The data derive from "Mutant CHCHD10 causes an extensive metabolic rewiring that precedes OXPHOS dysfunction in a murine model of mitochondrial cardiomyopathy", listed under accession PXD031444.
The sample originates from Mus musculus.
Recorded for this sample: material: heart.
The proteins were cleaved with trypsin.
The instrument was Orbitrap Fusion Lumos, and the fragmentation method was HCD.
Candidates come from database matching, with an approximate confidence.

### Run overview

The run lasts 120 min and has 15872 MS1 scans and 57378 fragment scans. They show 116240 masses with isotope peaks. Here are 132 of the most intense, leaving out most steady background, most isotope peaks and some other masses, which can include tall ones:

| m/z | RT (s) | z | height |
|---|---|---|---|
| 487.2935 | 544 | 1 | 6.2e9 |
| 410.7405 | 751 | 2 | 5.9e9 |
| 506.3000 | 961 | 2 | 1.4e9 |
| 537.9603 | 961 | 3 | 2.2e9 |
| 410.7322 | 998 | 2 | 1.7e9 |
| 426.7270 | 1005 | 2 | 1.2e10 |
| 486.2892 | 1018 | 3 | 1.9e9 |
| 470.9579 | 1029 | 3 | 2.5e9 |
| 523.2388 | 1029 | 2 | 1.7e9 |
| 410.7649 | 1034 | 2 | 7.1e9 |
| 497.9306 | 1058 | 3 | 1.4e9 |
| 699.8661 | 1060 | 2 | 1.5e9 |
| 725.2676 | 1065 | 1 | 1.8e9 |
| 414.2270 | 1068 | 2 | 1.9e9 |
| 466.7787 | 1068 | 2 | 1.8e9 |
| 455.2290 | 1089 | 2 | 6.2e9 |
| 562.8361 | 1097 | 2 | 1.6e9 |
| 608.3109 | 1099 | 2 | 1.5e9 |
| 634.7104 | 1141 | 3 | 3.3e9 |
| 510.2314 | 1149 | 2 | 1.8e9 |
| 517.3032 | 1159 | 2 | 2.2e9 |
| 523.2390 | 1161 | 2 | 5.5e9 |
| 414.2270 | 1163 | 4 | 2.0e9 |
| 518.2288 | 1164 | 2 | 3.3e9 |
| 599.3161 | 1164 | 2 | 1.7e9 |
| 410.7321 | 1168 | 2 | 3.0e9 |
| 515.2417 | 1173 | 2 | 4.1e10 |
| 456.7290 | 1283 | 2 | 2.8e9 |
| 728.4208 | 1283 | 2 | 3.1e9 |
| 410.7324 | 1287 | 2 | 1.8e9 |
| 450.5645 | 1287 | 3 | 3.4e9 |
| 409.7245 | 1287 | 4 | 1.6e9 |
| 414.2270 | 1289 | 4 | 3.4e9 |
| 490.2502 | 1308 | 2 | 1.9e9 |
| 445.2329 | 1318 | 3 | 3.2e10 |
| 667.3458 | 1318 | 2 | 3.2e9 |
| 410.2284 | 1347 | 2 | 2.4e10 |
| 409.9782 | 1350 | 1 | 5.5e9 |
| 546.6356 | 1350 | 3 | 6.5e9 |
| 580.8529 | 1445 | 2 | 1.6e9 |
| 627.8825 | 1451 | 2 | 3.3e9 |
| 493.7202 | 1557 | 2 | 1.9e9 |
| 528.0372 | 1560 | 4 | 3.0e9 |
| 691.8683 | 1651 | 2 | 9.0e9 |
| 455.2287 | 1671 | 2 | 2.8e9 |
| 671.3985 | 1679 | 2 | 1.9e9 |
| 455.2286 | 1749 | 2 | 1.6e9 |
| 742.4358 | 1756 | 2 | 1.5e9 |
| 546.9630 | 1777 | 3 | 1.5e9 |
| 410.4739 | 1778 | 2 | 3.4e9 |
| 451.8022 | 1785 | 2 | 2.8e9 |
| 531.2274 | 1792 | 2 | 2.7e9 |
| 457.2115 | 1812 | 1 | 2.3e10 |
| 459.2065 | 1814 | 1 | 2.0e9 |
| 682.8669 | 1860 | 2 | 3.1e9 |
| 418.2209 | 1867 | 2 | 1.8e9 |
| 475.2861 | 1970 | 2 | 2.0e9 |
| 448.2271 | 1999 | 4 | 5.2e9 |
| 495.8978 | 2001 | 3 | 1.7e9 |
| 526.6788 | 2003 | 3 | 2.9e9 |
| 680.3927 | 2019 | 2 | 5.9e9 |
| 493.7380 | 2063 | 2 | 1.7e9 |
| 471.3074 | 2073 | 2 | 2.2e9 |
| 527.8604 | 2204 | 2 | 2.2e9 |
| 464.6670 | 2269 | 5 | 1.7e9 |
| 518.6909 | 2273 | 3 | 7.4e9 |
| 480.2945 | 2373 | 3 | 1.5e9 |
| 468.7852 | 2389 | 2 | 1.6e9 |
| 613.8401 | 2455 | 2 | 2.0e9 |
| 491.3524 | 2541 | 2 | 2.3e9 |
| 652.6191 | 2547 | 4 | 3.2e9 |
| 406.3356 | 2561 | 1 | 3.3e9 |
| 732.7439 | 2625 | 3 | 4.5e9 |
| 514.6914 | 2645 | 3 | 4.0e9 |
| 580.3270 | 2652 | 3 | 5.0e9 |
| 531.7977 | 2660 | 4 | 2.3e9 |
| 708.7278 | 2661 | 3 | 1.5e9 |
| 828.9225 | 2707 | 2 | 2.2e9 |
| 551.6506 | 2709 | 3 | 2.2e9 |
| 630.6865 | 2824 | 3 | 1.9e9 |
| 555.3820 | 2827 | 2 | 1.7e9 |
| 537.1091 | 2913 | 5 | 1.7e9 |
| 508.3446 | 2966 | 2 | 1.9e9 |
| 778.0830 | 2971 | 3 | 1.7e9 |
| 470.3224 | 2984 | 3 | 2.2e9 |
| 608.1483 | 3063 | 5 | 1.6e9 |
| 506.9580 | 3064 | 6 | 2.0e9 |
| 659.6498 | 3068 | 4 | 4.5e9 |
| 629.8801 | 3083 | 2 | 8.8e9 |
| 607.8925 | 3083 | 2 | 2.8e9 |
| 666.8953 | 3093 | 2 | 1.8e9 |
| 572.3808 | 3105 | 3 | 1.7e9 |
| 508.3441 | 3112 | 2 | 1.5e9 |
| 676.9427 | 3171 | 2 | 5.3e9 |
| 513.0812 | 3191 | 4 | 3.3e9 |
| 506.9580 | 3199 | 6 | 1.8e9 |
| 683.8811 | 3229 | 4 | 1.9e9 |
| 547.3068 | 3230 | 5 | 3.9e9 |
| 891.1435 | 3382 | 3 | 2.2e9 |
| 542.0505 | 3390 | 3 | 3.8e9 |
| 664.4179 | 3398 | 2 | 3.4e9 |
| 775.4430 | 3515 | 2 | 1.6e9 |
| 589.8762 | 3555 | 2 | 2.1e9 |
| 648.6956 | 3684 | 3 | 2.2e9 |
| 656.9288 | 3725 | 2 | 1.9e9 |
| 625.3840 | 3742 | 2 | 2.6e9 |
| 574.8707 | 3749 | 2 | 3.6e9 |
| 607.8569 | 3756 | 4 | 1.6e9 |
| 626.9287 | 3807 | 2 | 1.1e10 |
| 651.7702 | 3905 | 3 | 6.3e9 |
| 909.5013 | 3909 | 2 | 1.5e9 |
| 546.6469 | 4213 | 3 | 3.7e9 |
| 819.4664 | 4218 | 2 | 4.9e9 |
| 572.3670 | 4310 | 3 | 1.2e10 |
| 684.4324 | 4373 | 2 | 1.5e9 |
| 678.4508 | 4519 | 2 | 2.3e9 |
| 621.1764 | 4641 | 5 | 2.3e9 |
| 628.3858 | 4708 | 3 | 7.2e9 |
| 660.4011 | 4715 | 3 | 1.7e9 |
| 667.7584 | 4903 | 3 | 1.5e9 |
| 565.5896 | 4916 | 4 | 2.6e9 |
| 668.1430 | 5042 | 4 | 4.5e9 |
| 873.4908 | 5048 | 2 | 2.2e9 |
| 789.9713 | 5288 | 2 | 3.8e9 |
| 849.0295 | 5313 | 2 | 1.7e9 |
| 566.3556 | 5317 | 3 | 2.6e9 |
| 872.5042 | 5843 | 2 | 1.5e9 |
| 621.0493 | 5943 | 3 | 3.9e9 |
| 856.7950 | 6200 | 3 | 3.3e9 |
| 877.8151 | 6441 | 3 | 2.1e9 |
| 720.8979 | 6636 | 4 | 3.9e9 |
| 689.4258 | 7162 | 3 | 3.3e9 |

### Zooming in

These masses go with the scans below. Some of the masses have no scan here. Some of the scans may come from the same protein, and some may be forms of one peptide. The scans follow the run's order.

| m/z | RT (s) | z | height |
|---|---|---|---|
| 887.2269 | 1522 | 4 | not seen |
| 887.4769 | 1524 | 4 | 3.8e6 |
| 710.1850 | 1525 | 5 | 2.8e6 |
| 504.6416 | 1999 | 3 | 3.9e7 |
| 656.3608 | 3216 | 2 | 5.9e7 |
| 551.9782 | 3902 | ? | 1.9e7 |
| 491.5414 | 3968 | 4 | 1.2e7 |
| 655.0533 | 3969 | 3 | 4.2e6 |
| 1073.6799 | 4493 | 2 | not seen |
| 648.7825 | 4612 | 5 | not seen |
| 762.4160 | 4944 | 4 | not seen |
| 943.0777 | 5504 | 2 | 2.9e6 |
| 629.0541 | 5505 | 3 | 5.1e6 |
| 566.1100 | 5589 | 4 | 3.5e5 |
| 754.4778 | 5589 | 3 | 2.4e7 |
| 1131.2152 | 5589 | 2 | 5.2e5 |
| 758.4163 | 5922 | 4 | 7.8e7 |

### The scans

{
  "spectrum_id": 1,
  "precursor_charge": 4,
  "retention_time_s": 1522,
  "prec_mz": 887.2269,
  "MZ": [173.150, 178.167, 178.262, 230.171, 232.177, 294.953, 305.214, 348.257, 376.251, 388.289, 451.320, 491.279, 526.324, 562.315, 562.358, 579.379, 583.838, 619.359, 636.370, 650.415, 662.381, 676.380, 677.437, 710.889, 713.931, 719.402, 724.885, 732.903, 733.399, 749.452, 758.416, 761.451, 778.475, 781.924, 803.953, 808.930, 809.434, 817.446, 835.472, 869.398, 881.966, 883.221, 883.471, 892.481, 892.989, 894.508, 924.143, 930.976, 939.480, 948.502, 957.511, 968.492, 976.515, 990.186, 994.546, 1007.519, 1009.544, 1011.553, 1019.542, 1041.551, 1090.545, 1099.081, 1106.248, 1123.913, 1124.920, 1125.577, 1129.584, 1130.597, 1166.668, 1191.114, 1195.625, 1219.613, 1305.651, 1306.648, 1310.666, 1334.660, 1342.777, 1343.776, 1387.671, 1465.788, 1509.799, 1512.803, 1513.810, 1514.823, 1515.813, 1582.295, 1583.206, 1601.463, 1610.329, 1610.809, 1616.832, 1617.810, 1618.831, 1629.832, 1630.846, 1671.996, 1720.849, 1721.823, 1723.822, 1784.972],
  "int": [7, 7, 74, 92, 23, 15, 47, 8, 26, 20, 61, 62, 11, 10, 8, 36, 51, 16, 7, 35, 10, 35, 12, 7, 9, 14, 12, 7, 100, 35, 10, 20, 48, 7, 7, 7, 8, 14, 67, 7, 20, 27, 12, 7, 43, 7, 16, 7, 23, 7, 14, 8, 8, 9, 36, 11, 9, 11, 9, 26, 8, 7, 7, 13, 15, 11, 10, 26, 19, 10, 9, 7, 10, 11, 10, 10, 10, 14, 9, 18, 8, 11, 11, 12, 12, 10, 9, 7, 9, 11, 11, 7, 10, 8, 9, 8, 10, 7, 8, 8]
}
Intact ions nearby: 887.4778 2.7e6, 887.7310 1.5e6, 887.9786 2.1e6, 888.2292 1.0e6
Matched peaks:
ion	m/z
y1 +K(+304.21)	451.320
y2 +Q	579.379
y3 +A	650.415
y4 +Q	778.475
y6 +TD	994.546
y7²⁺ +K(+304.21)	713.931
y8²⁺ +A	749.452
y10²⁺ +GD	835.472
b1 +(+304.21)-A	376.251
b2 +D	491.279
b3 +A	562.315
b5²⁺ +GK(+304.21)	526.324
b6 +D	1166.668
b6²⁺	583.838
b7²⁺ +A	619.359
b8²⁺ +N	676.380
b9 +N	1465.788
b9²⁺	733.399
b10²⁺ +P	781.924
b11²⁺ +A	817.446
b12²⁺ +E	881.966
y2-NH3	562.358
y4-NH3	761.451
y12-NH3²⁺	948.502
b9-NH3²⁺	724.885
b11-NH3²⁺	808.930
a1	348.257
intact tag	305.214
b11-NH3²⁺+i	809.434
Top hit: (+304.21)-ADAGK(+304.21)DANNPAENGDAK(+304.21)TDQAQK(+304.21), 0.99

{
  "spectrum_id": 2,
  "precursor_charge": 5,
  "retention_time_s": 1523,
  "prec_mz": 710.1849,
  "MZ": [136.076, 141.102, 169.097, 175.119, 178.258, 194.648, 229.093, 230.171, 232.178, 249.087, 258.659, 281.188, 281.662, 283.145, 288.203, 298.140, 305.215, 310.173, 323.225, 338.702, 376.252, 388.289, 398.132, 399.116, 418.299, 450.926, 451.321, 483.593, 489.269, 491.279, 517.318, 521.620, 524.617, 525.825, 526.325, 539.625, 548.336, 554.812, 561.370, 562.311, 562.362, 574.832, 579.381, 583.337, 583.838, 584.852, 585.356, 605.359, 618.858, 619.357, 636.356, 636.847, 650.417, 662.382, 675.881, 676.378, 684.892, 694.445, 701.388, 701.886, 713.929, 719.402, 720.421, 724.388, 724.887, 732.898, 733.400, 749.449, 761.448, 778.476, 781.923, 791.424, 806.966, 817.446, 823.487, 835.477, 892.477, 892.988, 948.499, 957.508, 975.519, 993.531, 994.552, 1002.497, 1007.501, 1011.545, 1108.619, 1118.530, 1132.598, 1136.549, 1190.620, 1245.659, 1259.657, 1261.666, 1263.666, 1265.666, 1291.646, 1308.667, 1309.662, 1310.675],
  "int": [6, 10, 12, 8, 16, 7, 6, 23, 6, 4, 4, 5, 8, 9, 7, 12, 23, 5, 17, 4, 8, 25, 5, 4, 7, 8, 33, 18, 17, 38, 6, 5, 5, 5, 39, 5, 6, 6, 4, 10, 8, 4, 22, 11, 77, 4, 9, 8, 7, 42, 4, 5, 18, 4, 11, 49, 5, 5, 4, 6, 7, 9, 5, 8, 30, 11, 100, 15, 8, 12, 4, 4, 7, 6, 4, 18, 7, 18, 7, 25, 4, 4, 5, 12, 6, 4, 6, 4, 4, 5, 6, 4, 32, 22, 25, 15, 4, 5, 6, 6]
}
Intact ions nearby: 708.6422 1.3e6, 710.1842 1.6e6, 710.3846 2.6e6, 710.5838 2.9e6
Against scan 1, the neutral mass is about 1.01 Da heavier. The peaks in common include that scan's y1, y2, y3, y4, y6, y7²⁺, y8²⁺ and y10²⁺.
Matched peaks:
ion	m/z
y1 +K(+304.21)	451.321
y2 +Q	579.381
y3 +A	650.417
y4 +Q	778.476
y6 +TD	994.552
y7²⁺ +K(+304.21)	713.929
y8²⁺ +A	749.449
y9²⁺ +D	806.966
y10²⁺ +G	835.477
y11²⁺ +N(+0.98)	892.988
y12²⁺ +E	957.508
b1 +(+304.21)-A	376.252
b2 +D	491.279
b5²⁺ +AGK(+304.21)	526.325
b6²⁺ +D	583.838
b7²⁺ +A	619.357
b8²⁺ +N	676.378
b9²⁺ +N	733.400
b10²⁺ +P	781.923
b11²⁺ +A	817.446
y2-H2O	561.370
y4-NH3	761.448
y6-NH3²⁺	489.269
y12-H2O²⁺	948.499
b5-H2O²⁺	517.318
b6-H2O²⁺	574.832
b9-H2O²⁺	724.388
b9-NH3²⁺	724.887
int PA-CO	141.102
int PA	169.097
int NN	229.093
int PAE	298.140
int K(+304.21)D	548.336
int GK(+304.21)D	605.359
int DAK(+304.21)T	720.421
intact tag	305.215
Top hit: (+304.21)-ADAGK(+304.21)DANNPAEN(+0.98)GDAK(+304.21)TDQAQK(+304.21), 0.90

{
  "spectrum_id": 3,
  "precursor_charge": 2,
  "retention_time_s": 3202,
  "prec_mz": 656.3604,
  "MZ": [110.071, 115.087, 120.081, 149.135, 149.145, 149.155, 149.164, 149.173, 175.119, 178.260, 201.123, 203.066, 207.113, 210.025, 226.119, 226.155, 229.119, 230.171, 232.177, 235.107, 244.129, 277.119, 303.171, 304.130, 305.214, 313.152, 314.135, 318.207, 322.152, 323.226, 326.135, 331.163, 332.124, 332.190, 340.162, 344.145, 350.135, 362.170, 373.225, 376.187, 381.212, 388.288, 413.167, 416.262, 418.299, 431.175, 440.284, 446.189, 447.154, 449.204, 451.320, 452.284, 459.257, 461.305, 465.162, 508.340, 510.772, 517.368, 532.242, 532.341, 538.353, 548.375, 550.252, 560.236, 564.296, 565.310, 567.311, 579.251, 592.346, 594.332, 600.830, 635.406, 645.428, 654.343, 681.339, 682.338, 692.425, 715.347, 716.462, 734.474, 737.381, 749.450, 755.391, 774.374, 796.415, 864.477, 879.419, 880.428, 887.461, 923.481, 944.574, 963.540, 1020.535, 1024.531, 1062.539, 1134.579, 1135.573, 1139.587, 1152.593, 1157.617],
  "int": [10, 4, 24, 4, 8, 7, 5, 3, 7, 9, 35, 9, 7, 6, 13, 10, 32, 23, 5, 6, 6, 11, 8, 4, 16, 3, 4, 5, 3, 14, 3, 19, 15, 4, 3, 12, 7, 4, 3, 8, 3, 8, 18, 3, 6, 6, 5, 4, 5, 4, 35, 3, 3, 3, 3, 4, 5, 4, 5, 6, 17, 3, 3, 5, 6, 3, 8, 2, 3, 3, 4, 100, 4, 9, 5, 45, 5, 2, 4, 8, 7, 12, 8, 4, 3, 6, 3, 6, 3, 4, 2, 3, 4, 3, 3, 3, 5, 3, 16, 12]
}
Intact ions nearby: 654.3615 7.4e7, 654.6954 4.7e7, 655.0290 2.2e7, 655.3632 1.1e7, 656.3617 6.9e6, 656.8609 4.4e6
Matched peaks:
ion	m/z
y1 +K(+304.21)	451.320
y2 +S	538.353
y3 +P	635.406
y4 +V	734.474
b2 +DI	229.119
b3 +D	344.145
b4 +S	431.175
b7 +FVP	774.374
y4-H2O	716.462
b3-H2O	326.135
b4-H2O	413.167
b5-H2O	560.236
a2	201.123
int DSF-H2O	332.124
int DSF	350.135
int DSFV	449.204
immonium F	120.081
intact tag	305.214
Top hit: DIDSFVPSK(+304.21), 0.99

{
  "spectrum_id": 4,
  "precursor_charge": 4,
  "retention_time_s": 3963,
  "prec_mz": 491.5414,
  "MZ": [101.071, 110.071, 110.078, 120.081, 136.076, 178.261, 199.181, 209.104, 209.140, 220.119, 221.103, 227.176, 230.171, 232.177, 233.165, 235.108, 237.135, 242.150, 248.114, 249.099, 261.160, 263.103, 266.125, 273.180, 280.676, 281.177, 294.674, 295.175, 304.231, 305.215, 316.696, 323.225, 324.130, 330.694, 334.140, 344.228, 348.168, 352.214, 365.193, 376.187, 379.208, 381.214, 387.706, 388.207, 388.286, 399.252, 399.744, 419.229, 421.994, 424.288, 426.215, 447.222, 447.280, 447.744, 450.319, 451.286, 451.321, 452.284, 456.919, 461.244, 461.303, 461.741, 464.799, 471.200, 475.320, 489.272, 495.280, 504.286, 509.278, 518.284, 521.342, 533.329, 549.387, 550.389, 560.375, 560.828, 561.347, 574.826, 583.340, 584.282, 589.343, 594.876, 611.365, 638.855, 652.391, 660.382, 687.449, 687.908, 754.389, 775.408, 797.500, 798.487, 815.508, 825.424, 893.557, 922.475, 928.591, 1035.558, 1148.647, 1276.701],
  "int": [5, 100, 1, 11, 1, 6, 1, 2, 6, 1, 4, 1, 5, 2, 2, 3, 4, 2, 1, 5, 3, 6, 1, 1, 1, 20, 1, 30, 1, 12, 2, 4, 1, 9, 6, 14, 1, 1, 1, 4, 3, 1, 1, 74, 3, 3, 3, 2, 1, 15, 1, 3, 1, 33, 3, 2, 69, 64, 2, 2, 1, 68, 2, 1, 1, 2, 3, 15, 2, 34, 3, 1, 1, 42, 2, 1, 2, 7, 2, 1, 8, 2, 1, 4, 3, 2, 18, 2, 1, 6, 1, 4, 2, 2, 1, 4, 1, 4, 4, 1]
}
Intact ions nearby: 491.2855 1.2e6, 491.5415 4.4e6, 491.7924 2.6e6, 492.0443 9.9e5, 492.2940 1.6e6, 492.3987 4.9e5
Matched peaks:
ion	m/z
y1 +K(+304.21)	451.321
y2 +V	550.389
y3 +H	687.449
y3²⁺	344.228
y4 +Q	815.508
y5 +L	928.591
y5²⁺	464.799
y6²⁺ +L	521.342
y7²⁺ +F	594.876
y8²⁺ +D	652.391
y9²⁺ +A	687.908
b1 +(+304.21)-F	452.284
b2 +H	589.343
b2²⁺	295.175
b3 +A	660.382
b3²⁺	330.694
b4 +D	775.408
b4²⁺	388.207
b5 +F	922.475
b5²⁺	461.741
b6 +L	1035.558
b6²⁺	518.284
b7 +L	1148.647
b7²⁺	574.826
b8 +Q	1276.701
b8²⁺	638.855
y4-H2O	797.500
y4-NH3	798.487
y4-NH3²⁺	399.744
b6-H2O²⁺	509.278
a1	424.288
a2	561.347
int LL-CO	199.181
int HA	209.104
int HV-CO	209.140
int LL	227.176
int FL-CO	233.165
int DF-CO	235.108
int HV	237.135
int LQ	242.150
int FL	261.160
int DF	263.103
int QH	266.125
int HAD	324.130
int ADF	334.140
int QHV	365.193
int DFL	376.187
int LQH	379.208
int ADFL	447.222
int HADF	471.200
int DFLL	489.272
immonium Q	101.071
immonium H	110.071
immonium F	120.081
intact tag	305.215
Top hit: (+304.21)-FHADFLLQHVK(+304.21), 0.99

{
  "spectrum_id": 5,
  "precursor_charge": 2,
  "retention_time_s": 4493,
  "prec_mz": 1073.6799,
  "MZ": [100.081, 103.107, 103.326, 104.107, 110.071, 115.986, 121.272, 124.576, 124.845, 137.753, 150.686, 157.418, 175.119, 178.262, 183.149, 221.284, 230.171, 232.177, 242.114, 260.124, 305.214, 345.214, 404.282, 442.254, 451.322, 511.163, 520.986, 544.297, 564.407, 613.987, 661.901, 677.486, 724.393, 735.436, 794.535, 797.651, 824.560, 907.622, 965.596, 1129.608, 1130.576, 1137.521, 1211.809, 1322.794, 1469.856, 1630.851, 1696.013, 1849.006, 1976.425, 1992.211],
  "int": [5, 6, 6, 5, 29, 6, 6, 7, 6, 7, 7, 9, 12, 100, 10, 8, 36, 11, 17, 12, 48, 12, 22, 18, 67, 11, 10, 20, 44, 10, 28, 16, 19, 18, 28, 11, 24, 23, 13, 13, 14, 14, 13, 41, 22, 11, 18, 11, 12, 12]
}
Matched peaks:
ion	m/z
y1 +K(+304.21)	451.322
y2 +I	564.407
y3 +I	677.486
y4 +F	824.560
b2 +(+304.21)-GK(+304.21)	794.535
b3 +I	907.622
b7	1322.794
b7²⁺	661.901
b8 +F	1469.856
b8²⁺	735.436
b10 +II	1696.013
intact tag	305.214
Top hit: (+304.21)-GK(+304.21)ISVNDFIIK(+304.21), 0.99

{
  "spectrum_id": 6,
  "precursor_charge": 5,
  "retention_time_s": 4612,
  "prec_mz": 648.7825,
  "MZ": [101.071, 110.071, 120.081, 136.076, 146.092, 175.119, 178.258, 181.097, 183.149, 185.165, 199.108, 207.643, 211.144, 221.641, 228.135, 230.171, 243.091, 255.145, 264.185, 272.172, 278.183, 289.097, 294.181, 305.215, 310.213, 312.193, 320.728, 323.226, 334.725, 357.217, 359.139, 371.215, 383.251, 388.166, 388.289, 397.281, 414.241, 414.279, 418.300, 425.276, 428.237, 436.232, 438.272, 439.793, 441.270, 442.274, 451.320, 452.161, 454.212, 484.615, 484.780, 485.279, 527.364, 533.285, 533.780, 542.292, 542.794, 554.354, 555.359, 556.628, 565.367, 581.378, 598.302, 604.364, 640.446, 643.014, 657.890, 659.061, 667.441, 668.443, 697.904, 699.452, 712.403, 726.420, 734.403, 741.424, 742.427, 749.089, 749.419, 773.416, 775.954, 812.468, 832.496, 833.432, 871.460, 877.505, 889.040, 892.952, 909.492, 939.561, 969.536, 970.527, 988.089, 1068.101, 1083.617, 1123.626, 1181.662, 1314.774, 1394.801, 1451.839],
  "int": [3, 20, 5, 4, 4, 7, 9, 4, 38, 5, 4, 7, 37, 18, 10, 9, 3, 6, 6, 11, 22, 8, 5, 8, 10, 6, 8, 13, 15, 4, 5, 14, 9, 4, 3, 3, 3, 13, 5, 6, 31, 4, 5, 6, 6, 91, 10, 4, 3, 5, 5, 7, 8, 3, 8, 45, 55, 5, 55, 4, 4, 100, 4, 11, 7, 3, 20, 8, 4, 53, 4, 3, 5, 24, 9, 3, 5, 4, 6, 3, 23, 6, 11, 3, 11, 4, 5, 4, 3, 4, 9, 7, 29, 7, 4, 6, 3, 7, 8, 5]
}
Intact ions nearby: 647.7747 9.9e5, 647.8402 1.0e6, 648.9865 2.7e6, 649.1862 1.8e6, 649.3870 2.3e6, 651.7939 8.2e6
Matched peaks:
ion	m/z
y1 +R	175.119
y2 +P	272.172
y5 +PLV	581.378
y9	1314.774
y9²⁺	657.890
y10 +H	1451.839
y10²⁺	726.420
y10³⁺	484.615
y11²⁺ +V	775.954
y12²⁺ +I	832.496
y13²⁺ +L	889.040
y14²⁺ +T	939.561
y15²⁺ +P	988.089
y15³⁺	659.061
y16²⁺ +C(+57.02)	1068.101
y16³⁺	712.403
y18²⁺ +VQ	1181.662
b1 +(+304.21)-H	442.274
b1²⁺	221.641
b2 +L	555.359
b2²⁺	278.183
b3 +L	668.443
b3²⁺	334.725
b4²⁺ +P	383.251
b5²⁺ +L	439.793
y2-NH3	255.145
y17-NH3²⁺	1123.626
a1	414.279
a2	527.364
a3	640.446
int PT-H2O	181.097
int LP-CO	183.149
int PT	199.108
int LP	211.144
int VQ	228.135
int QC(+57.02)	289.097
int PTL-H2O	294.181
int PLV	310.213
int PTL	312.193
int C(+57.02)PT	359.139
int VQC(+57.02)	388.166
int PTLI	425.276
int PLVQ	438.272
int PLVQC(+57.02)	598.302
int GEK(+304.21)D	734.403
immonium Q	101.071
immonium H	110.071
intact tag	305.215
Top hit: (+304.21)-HLLPLVQC(+57.02)PTLIVHGEK(+304.21)DPLVPR, 0.90

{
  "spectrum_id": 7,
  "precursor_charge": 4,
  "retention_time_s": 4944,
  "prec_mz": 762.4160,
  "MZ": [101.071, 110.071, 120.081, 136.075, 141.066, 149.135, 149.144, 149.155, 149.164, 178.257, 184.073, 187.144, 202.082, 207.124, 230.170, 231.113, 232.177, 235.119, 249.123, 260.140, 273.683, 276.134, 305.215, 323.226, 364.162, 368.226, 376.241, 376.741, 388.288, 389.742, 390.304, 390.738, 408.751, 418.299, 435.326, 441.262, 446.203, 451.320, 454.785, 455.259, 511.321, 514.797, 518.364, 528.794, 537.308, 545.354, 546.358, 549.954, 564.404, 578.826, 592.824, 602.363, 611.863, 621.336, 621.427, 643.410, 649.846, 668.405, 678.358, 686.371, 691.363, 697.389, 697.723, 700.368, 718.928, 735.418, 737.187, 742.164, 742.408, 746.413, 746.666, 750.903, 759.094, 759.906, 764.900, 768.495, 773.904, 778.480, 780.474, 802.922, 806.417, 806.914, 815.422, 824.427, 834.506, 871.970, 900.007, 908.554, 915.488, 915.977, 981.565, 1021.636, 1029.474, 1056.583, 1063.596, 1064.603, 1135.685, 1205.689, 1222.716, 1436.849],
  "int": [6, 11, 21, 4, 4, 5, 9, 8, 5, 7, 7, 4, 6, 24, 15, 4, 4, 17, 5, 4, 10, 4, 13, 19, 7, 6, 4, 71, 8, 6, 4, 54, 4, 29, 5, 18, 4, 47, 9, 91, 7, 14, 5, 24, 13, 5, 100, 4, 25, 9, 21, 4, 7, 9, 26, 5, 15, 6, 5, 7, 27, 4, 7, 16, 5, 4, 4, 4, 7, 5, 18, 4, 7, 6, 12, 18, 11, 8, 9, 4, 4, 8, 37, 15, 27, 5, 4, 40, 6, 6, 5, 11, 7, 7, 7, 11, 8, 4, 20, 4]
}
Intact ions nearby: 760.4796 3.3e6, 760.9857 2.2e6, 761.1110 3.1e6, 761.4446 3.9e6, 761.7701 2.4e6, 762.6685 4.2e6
Matched peaks:
ion	m/z
y1 +K(+304.21)	451.320
y2 +I	564.404
y3 +G	621.427
y4 +F	768.495
b1 +(+304.21)-L	418.299
b2 +Q	546.358
b3 +P	643.410
b4 +H	780.474
b4²⁺	390.738
b5²⁺ +E	455.259
b6 +F	1056.583
b6²⁺	528.794
b7²⁺ +Q	592.824
b8²⁺ +G	621.336
b9²⁺ +G	649.846
b10²⁺ +T	700.368
b11²⁺ +F	773.904
b12²⁺ +T	824.427
y4-NH3²⁺	376.241
y6-CH4SO	908.554
y7-CH4SO	1021.636
y8-CH4SO	1135.685
y9-CH4SO	1222.716
y11-CH4SO	1436.849
y11-NH3²⁺	742.408
b10-H2O²⁺	691.363
b11-H2O²⁺	764.900
b12-H2O²⁺	815.422
b13-H2O²⁺	871.970
b14-H2O²⁺	915.488
b14-NH3²⁺	915.977
a1	390.304
a2	518.364
prec-CH4SO⁴⁺	746.413
int SN-H2O	184.073
int SN	202.082
int PH-CO	207.124
int TF-H2O	231.113
int PH	235.119
int TF	249.123
int FQ	276.134
int PHE	364.162
immonium Q	101.071
immonium H	110.071
immonium F	120.081
intact tag	305.215
prec-CH4SO⁴⁺+i	746.666
Top hit: (+304.21)-LQPHEFQGGTFTISNLGM(+15.99)FGIK(+304.21), 0.99

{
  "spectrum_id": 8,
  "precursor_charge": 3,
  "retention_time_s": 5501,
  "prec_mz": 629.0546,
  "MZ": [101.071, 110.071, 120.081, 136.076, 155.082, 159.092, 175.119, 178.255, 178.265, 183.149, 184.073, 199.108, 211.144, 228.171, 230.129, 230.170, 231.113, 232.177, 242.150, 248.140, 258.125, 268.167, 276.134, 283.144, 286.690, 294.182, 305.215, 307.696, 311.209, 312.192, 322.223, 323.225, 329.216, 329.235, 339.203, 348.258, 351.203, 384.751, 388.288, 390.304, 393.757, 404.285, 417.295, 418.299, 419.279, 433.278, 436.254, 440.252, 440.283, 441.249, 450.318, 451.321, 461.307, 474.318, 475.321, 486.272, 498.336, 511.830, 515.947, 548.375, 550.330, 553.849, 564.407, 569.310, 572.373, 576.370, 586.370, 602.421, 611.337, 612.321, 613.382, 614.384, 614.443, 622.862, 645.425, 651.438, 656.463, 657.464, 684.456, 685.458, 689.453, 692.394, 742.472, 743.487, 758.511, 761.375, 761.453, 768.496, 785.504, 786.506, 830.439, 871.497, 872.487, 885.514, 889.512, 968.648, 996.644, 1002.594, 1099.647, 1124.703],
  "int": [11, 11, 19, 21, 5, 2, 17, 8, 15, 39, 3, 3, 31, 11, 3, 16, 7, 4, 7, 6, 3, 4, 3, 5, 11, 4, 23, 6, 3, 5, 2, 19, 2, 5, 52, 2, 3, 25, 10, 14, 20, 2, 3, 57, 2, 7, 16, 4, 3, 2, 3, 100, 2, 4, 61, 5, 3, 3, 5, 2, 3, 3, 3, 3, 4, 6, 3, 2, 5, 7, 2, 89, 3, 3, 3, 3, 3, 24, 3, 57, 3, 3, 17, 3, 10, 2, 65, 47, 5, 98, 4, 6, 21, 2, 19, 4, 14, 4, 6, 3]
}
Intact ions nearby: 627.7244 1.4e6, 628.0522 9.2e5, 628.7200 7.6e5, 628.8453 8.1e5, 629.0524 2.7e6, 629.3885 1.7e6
Matched peaks:
ion	m/z
y1 +K(+304.21)	451.321
y2 +Y	614.384
y2²⁺	307.696
y3 +F	761.453
y4 +Q	889.512
y5 +L	1002.594
y6 +P	1099.647
y6²⁺	550.330
b1 +(+304.21)-I	418.299
b2 +G	475.321
b3 +P	572.373
b4 +I	685.458
b5 +T	786.506
b7 +PL	996.644
b8 +Q	1124.703
y4-H2O	871.497
y4-NH3	872.487
b5-H2O	768.496
a1	390.304
a4	657.464
a5	758.511
a7	968.648
int GP	155.082
int PI-CO	183.149
int TP	199.108
int PI	211.144
int LQ	242.150
int QF-CO	248.140
int GPI	268.167
int QF	276.134
int PIT-H2O	294.182
int PIT	312.192
int PLQ	339.203
int TPLQ	440.252
int PLQF	486.272
immonium Q	101.071
immonium F	120.081
immonium Y	136.076
intact tag	305.215
Top hit: (+304.21)-IGPITPLQFYK(+304.21), 0.99

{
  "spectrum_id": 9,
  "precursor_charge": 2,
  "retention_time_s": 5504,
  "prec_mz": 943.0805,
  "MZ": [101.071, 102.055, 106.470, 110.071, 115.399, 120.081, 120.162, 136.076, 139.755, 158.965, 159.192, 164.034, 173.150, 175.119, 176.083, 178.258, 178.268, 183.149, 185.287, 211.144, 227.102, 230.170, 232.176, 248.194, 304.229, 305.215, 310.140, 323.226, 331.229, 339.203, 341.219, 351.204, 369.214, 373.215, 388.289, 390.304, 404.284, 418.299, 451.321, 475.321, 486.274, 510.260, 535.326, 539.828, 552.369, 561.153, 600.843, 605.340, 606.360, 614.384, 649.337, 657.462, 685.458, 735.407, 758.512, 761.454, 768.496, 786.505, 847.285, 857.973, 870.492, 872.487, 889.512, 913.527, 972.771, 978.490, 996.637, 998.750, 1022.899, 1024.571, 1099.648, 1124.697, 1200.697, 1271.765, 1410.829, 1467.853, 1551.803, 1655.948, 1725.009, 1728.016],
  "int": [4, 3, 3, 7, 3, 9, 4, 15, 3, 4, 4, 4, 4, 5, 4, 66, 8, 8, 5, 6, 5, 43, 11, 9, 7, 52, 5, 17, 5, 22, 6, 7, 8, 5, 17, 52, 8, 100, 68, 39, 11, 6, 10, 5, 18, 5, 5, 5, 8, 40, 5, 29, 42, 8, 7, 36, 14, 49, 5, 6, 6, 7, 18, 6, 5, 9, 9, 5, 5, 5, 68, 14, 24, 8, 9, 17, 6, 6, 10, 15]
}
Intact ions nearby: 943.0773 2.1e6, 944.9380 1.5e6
Same neutral mass as scan 8, at another charge and at about the same time. Recurring here: scan 8's b5, b7, b8, y1, y2, y3, y4 and y6.
Matched peaks:
ion	m/z
y1 +K(+304.21)	451.321
y2 +Y	614.384
y3 +F	761.454
y4 +Q	889.512
y6 +PL	1099.648
y7 +T	1200.697
y9 +PI	1410.829
y10 +G	1467.853
b1 +(+304.21)-I	418.299
b2 +G	475.321
b4 +PI	685.458
b5 +T	786.505
b7 +PL	996.637
b8 +Q	1124.697
b9 +F	1271.765
y4-NH3	872.487
b5-H2O	768.496
a1	390.304
a4	657.462
a5	758.512
int PI-CO	183.149
int PI	211.144
int PLQ	339.203
int GPIT	369.214
int PLQF	486.274
int PLQFY	649.337
immonium Q	101.071
immonium F	120.081
immonium Y	136.076
intact tag	305.215
Top hit: (+304.21)-IGPITPLQFYK(+304.21), 0.99

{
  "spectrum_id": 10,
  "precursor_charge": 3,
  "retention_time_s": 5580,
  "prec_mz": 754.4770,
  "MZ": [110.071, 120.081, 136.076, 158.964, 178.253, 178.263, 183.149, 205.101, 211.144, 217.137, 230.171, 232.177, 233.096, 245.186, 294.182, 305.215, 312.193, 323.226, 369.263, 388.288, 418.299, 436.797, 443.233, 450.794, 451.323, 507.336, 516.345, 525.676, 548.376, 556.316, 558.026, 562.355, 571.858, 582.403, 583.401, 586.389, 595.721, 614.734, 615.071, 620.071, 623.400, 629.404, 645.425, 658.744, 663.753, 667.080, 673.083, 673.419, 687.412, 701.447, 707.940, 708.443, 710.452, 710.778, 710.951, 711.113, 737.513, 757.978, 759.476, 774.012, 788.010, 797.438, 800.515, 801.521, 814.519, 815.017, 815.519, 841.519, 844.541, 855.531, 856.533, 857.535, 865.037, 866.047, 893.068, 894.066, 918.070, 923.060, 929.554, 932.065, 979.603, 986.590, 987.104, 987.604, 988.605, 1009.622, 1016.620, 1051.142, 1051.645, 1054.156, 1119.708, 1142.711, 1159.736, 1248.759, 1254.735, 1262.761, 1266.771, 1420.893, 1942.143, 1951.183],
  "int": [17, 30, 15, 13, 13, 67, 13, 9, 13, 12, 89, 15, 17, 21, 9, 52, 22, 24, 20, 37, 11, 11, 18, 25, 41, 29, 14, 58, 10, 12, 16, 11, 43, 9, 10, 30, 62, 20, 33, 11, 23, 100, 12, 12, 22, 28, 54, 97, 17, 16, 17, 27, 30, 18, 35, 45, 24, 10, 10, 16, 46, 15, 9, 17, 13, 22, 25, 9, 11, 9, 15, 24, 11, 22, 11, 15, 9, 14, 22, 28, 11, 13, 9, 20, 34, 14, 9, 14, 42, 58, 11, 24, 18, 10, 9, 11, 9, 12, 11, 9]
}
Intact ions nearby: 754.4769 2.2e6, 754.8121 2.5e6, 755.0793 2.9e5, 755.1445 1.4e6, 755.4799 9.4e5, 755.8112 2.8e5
Matched peaks:
ion	m/z
y2 +LL	245.186
y6	687.412
y7 +K(+304.21)	1119.708
y8 +E	1248.759
b1 +(+304.21)-K(+304.21)	737.513
b1²⁺	369.263
b2²⁺ +Y	450.794
b3²⁺ +L	507.336
b4 +E	1142.711
b4²⁺	571.858
b5²⁺ +K(+304.21)	788.010
immonium Y	136.076
intact tag	305.215
Top hit: (+304.21)-K(+304.21)YLEK(+304.21)PITMLL, 0.90

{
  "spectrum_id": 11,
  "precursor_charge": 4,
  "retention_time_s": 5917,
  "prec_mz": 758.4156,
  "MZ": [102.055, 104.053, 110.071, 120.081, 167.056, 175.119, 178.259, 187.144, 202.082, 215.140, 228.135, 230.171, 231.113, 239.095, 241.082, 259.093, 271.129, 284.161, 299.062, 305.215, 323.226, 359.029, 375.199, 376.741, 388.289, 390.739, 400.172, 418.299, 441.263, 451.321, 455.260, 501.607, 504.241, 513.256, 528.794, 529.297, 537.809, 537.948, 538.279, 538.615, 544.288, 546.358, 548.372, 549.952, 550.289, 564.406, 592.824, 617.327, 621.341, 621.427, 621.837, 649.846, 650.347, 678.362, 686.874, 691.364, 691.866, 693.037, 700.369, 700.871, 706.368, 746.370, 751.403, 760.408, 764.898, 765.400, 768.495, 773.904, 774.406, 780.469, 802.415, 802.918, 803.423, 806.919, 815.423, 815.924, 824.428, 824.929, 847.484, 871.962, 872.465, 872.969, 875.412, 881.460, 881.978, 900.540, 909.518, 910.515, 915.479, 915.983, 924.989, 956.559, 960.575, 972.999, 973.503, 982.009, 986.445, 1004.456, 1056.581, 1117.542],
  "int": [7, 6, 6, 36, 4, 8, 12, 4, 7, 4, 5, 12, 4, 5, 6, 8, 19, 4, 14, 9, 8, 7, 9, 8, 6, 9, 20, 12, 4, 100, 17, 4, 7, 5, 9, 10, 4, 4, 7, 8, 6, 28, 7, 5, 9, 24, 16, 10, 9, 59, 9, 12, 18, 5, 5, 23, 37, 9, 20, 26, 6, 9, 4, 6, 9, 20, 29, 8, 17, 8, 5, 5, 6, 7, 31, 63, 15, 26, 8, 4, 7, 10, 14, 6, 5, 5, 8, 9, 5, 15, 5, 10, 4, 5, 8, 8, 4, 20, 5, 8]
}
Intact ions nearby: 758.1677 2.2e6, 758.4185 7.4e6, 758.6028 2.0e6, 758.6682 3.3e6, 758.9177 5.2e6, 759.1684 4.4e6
Against scan 7, the neutral mass is about 16.00 Da lighter. The peaks in common include that scan's b9²⁺, b10²⁺, b11²⁺, b12²⁺, y1, y2, y3 and y4.
Matched peaks:
ion	m/z
y1 +K(+304.21)	451.321
y2 +I	564.406
y3 +G	621.427
y4 +F	768.495
y6 +GM	956.559
b1 +(+304.21)-L	418.299
b2 +Q	546.358
b4 +PH	780.469
b4²⁺	390.739
b5 +E	909.518
b5²⁺	455.260
b6 +F	1056.581
b6²⁺	528.794
b7²⁺ +Q	592.824
b8²⁺ +G	621.341
b9²⁺ +G	649.846
b10²⁺ +T	700.369
b11²⁺ +F	773.904
b12²⁺ +T	824.428
b10-H2O²⁺	691.364
b11-H2O²⁺	764.898
b12-H2O²⁺	815.423
b13-H2O²⁺	871.962
b13-NH3²⁺	872.465
b14-H2O²⁺	915.479
b15-NH3²⁺	972.999
int TI-CO	187.144
int SN	202.082
int TI	215.140
int NL	228.135
immonium E	102.055
immonium M	104.053
immonium H	110.071
immonium F	120.081
intact tag	305.215
b6²⁺+i	529.297
b8²⁺+i	621.837
b9²⁺+i	650.347
b10-H2O²⁺+i	691.866
b10²⁺+i	700.871
b12²⁺+i	824.929
b13-NH3²⁺+i	872.969
b5+i	910.515
b15-NH3²⁺+i	973.503
Top hit: (+304.21)-LQPHEFQGGTFTISNLGMFGIK(+304.21), 0.99

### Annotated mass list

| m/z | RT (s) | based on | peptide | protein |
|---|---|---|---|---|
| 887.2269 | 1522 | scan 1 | (+304.21)-ADAGK(+304.21)DANNPAENGDAK(+304.21)TDQAQK(+304.21) | Hmgn2 |
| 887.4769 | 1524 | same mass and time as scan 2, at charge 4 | (+304.21)-ADAGK(+304.21)DANNPAEN(+0.98)GDAK(+304.21)TDQAQK(+304.21) | Hmgn2 |
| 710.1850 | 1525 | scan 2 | (+304.21)-ADAGK(+304.21)DANNPAEN(+0.98)GDAK(+304.21)TDQAQK(+304.21) | Hmgn2 |
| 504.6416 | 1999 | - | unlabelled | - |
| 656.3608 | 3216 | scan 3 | DIDSFVPSK(+304.21) | Dlat |
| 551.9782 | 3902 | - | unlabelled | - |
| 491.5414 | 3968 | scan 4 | (+304.21)-FHADFLLQHVK(+304.21) | Bphl |
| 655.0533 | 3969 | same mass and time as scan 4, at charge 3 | (+304.21)-FHADFLLQHVK(+304.21) | Bphl |
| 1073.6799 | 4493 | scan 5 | (+304.21)-GK(+304.21)ISVNDFIIK(+304.21) | Dlat |
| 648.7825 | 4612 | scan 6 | (+304.21)-HLLPLVQC(+57.02)PTLIVHGEK(+304.21)DPLVPR | Bphl |
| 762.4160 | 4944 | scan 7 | (+304.21)-LQPHEFQGGTFTISNLGM(+15.99)FGIK(+304.21) | Dlat |
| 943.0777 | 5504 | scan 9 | (+304.21)-IGPITPLQFYK(+304.21) | Blmh |
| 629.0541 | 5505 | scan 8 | (+304.21)-IGPITPLQFYK(+304.21) | Blmh |
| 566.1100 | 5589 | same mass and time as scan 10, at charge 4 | (+304.21)-K(+304.21)YLEK(+304.21)PITMLL | Dlat |
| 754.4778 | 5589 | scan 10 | (+304.21)-K(+304.21)YLEK(+304.21)PITMLL | Dlat |
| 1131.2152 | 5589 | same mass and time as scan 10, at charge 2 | (+304.21)-K(+304.21)YLEK(+304.21)PITMLL | Dlat |
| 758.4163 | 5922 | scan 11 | (+304.21)-LQPHEFQGGTFTISNLGMFGIK(+304.21) | Dlat |

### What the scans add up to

- Scans 3, 5, 7, 10 and 11: 4 peptides of Dihydrolipoyllysine-residue acetyltransferase component of pyruvate dehydrogenase complex, mitochondrial (Dlat, Q8BMF4). These scans cover residues 383-391, 467-477, 548-569 and 632-642 of its 642 residues.
- Scans 4 and 6: 2 peptides of Serine hydrolase BPHL (Bphl, Q8R164). These scans cover residues 227-260 of its 291 residues.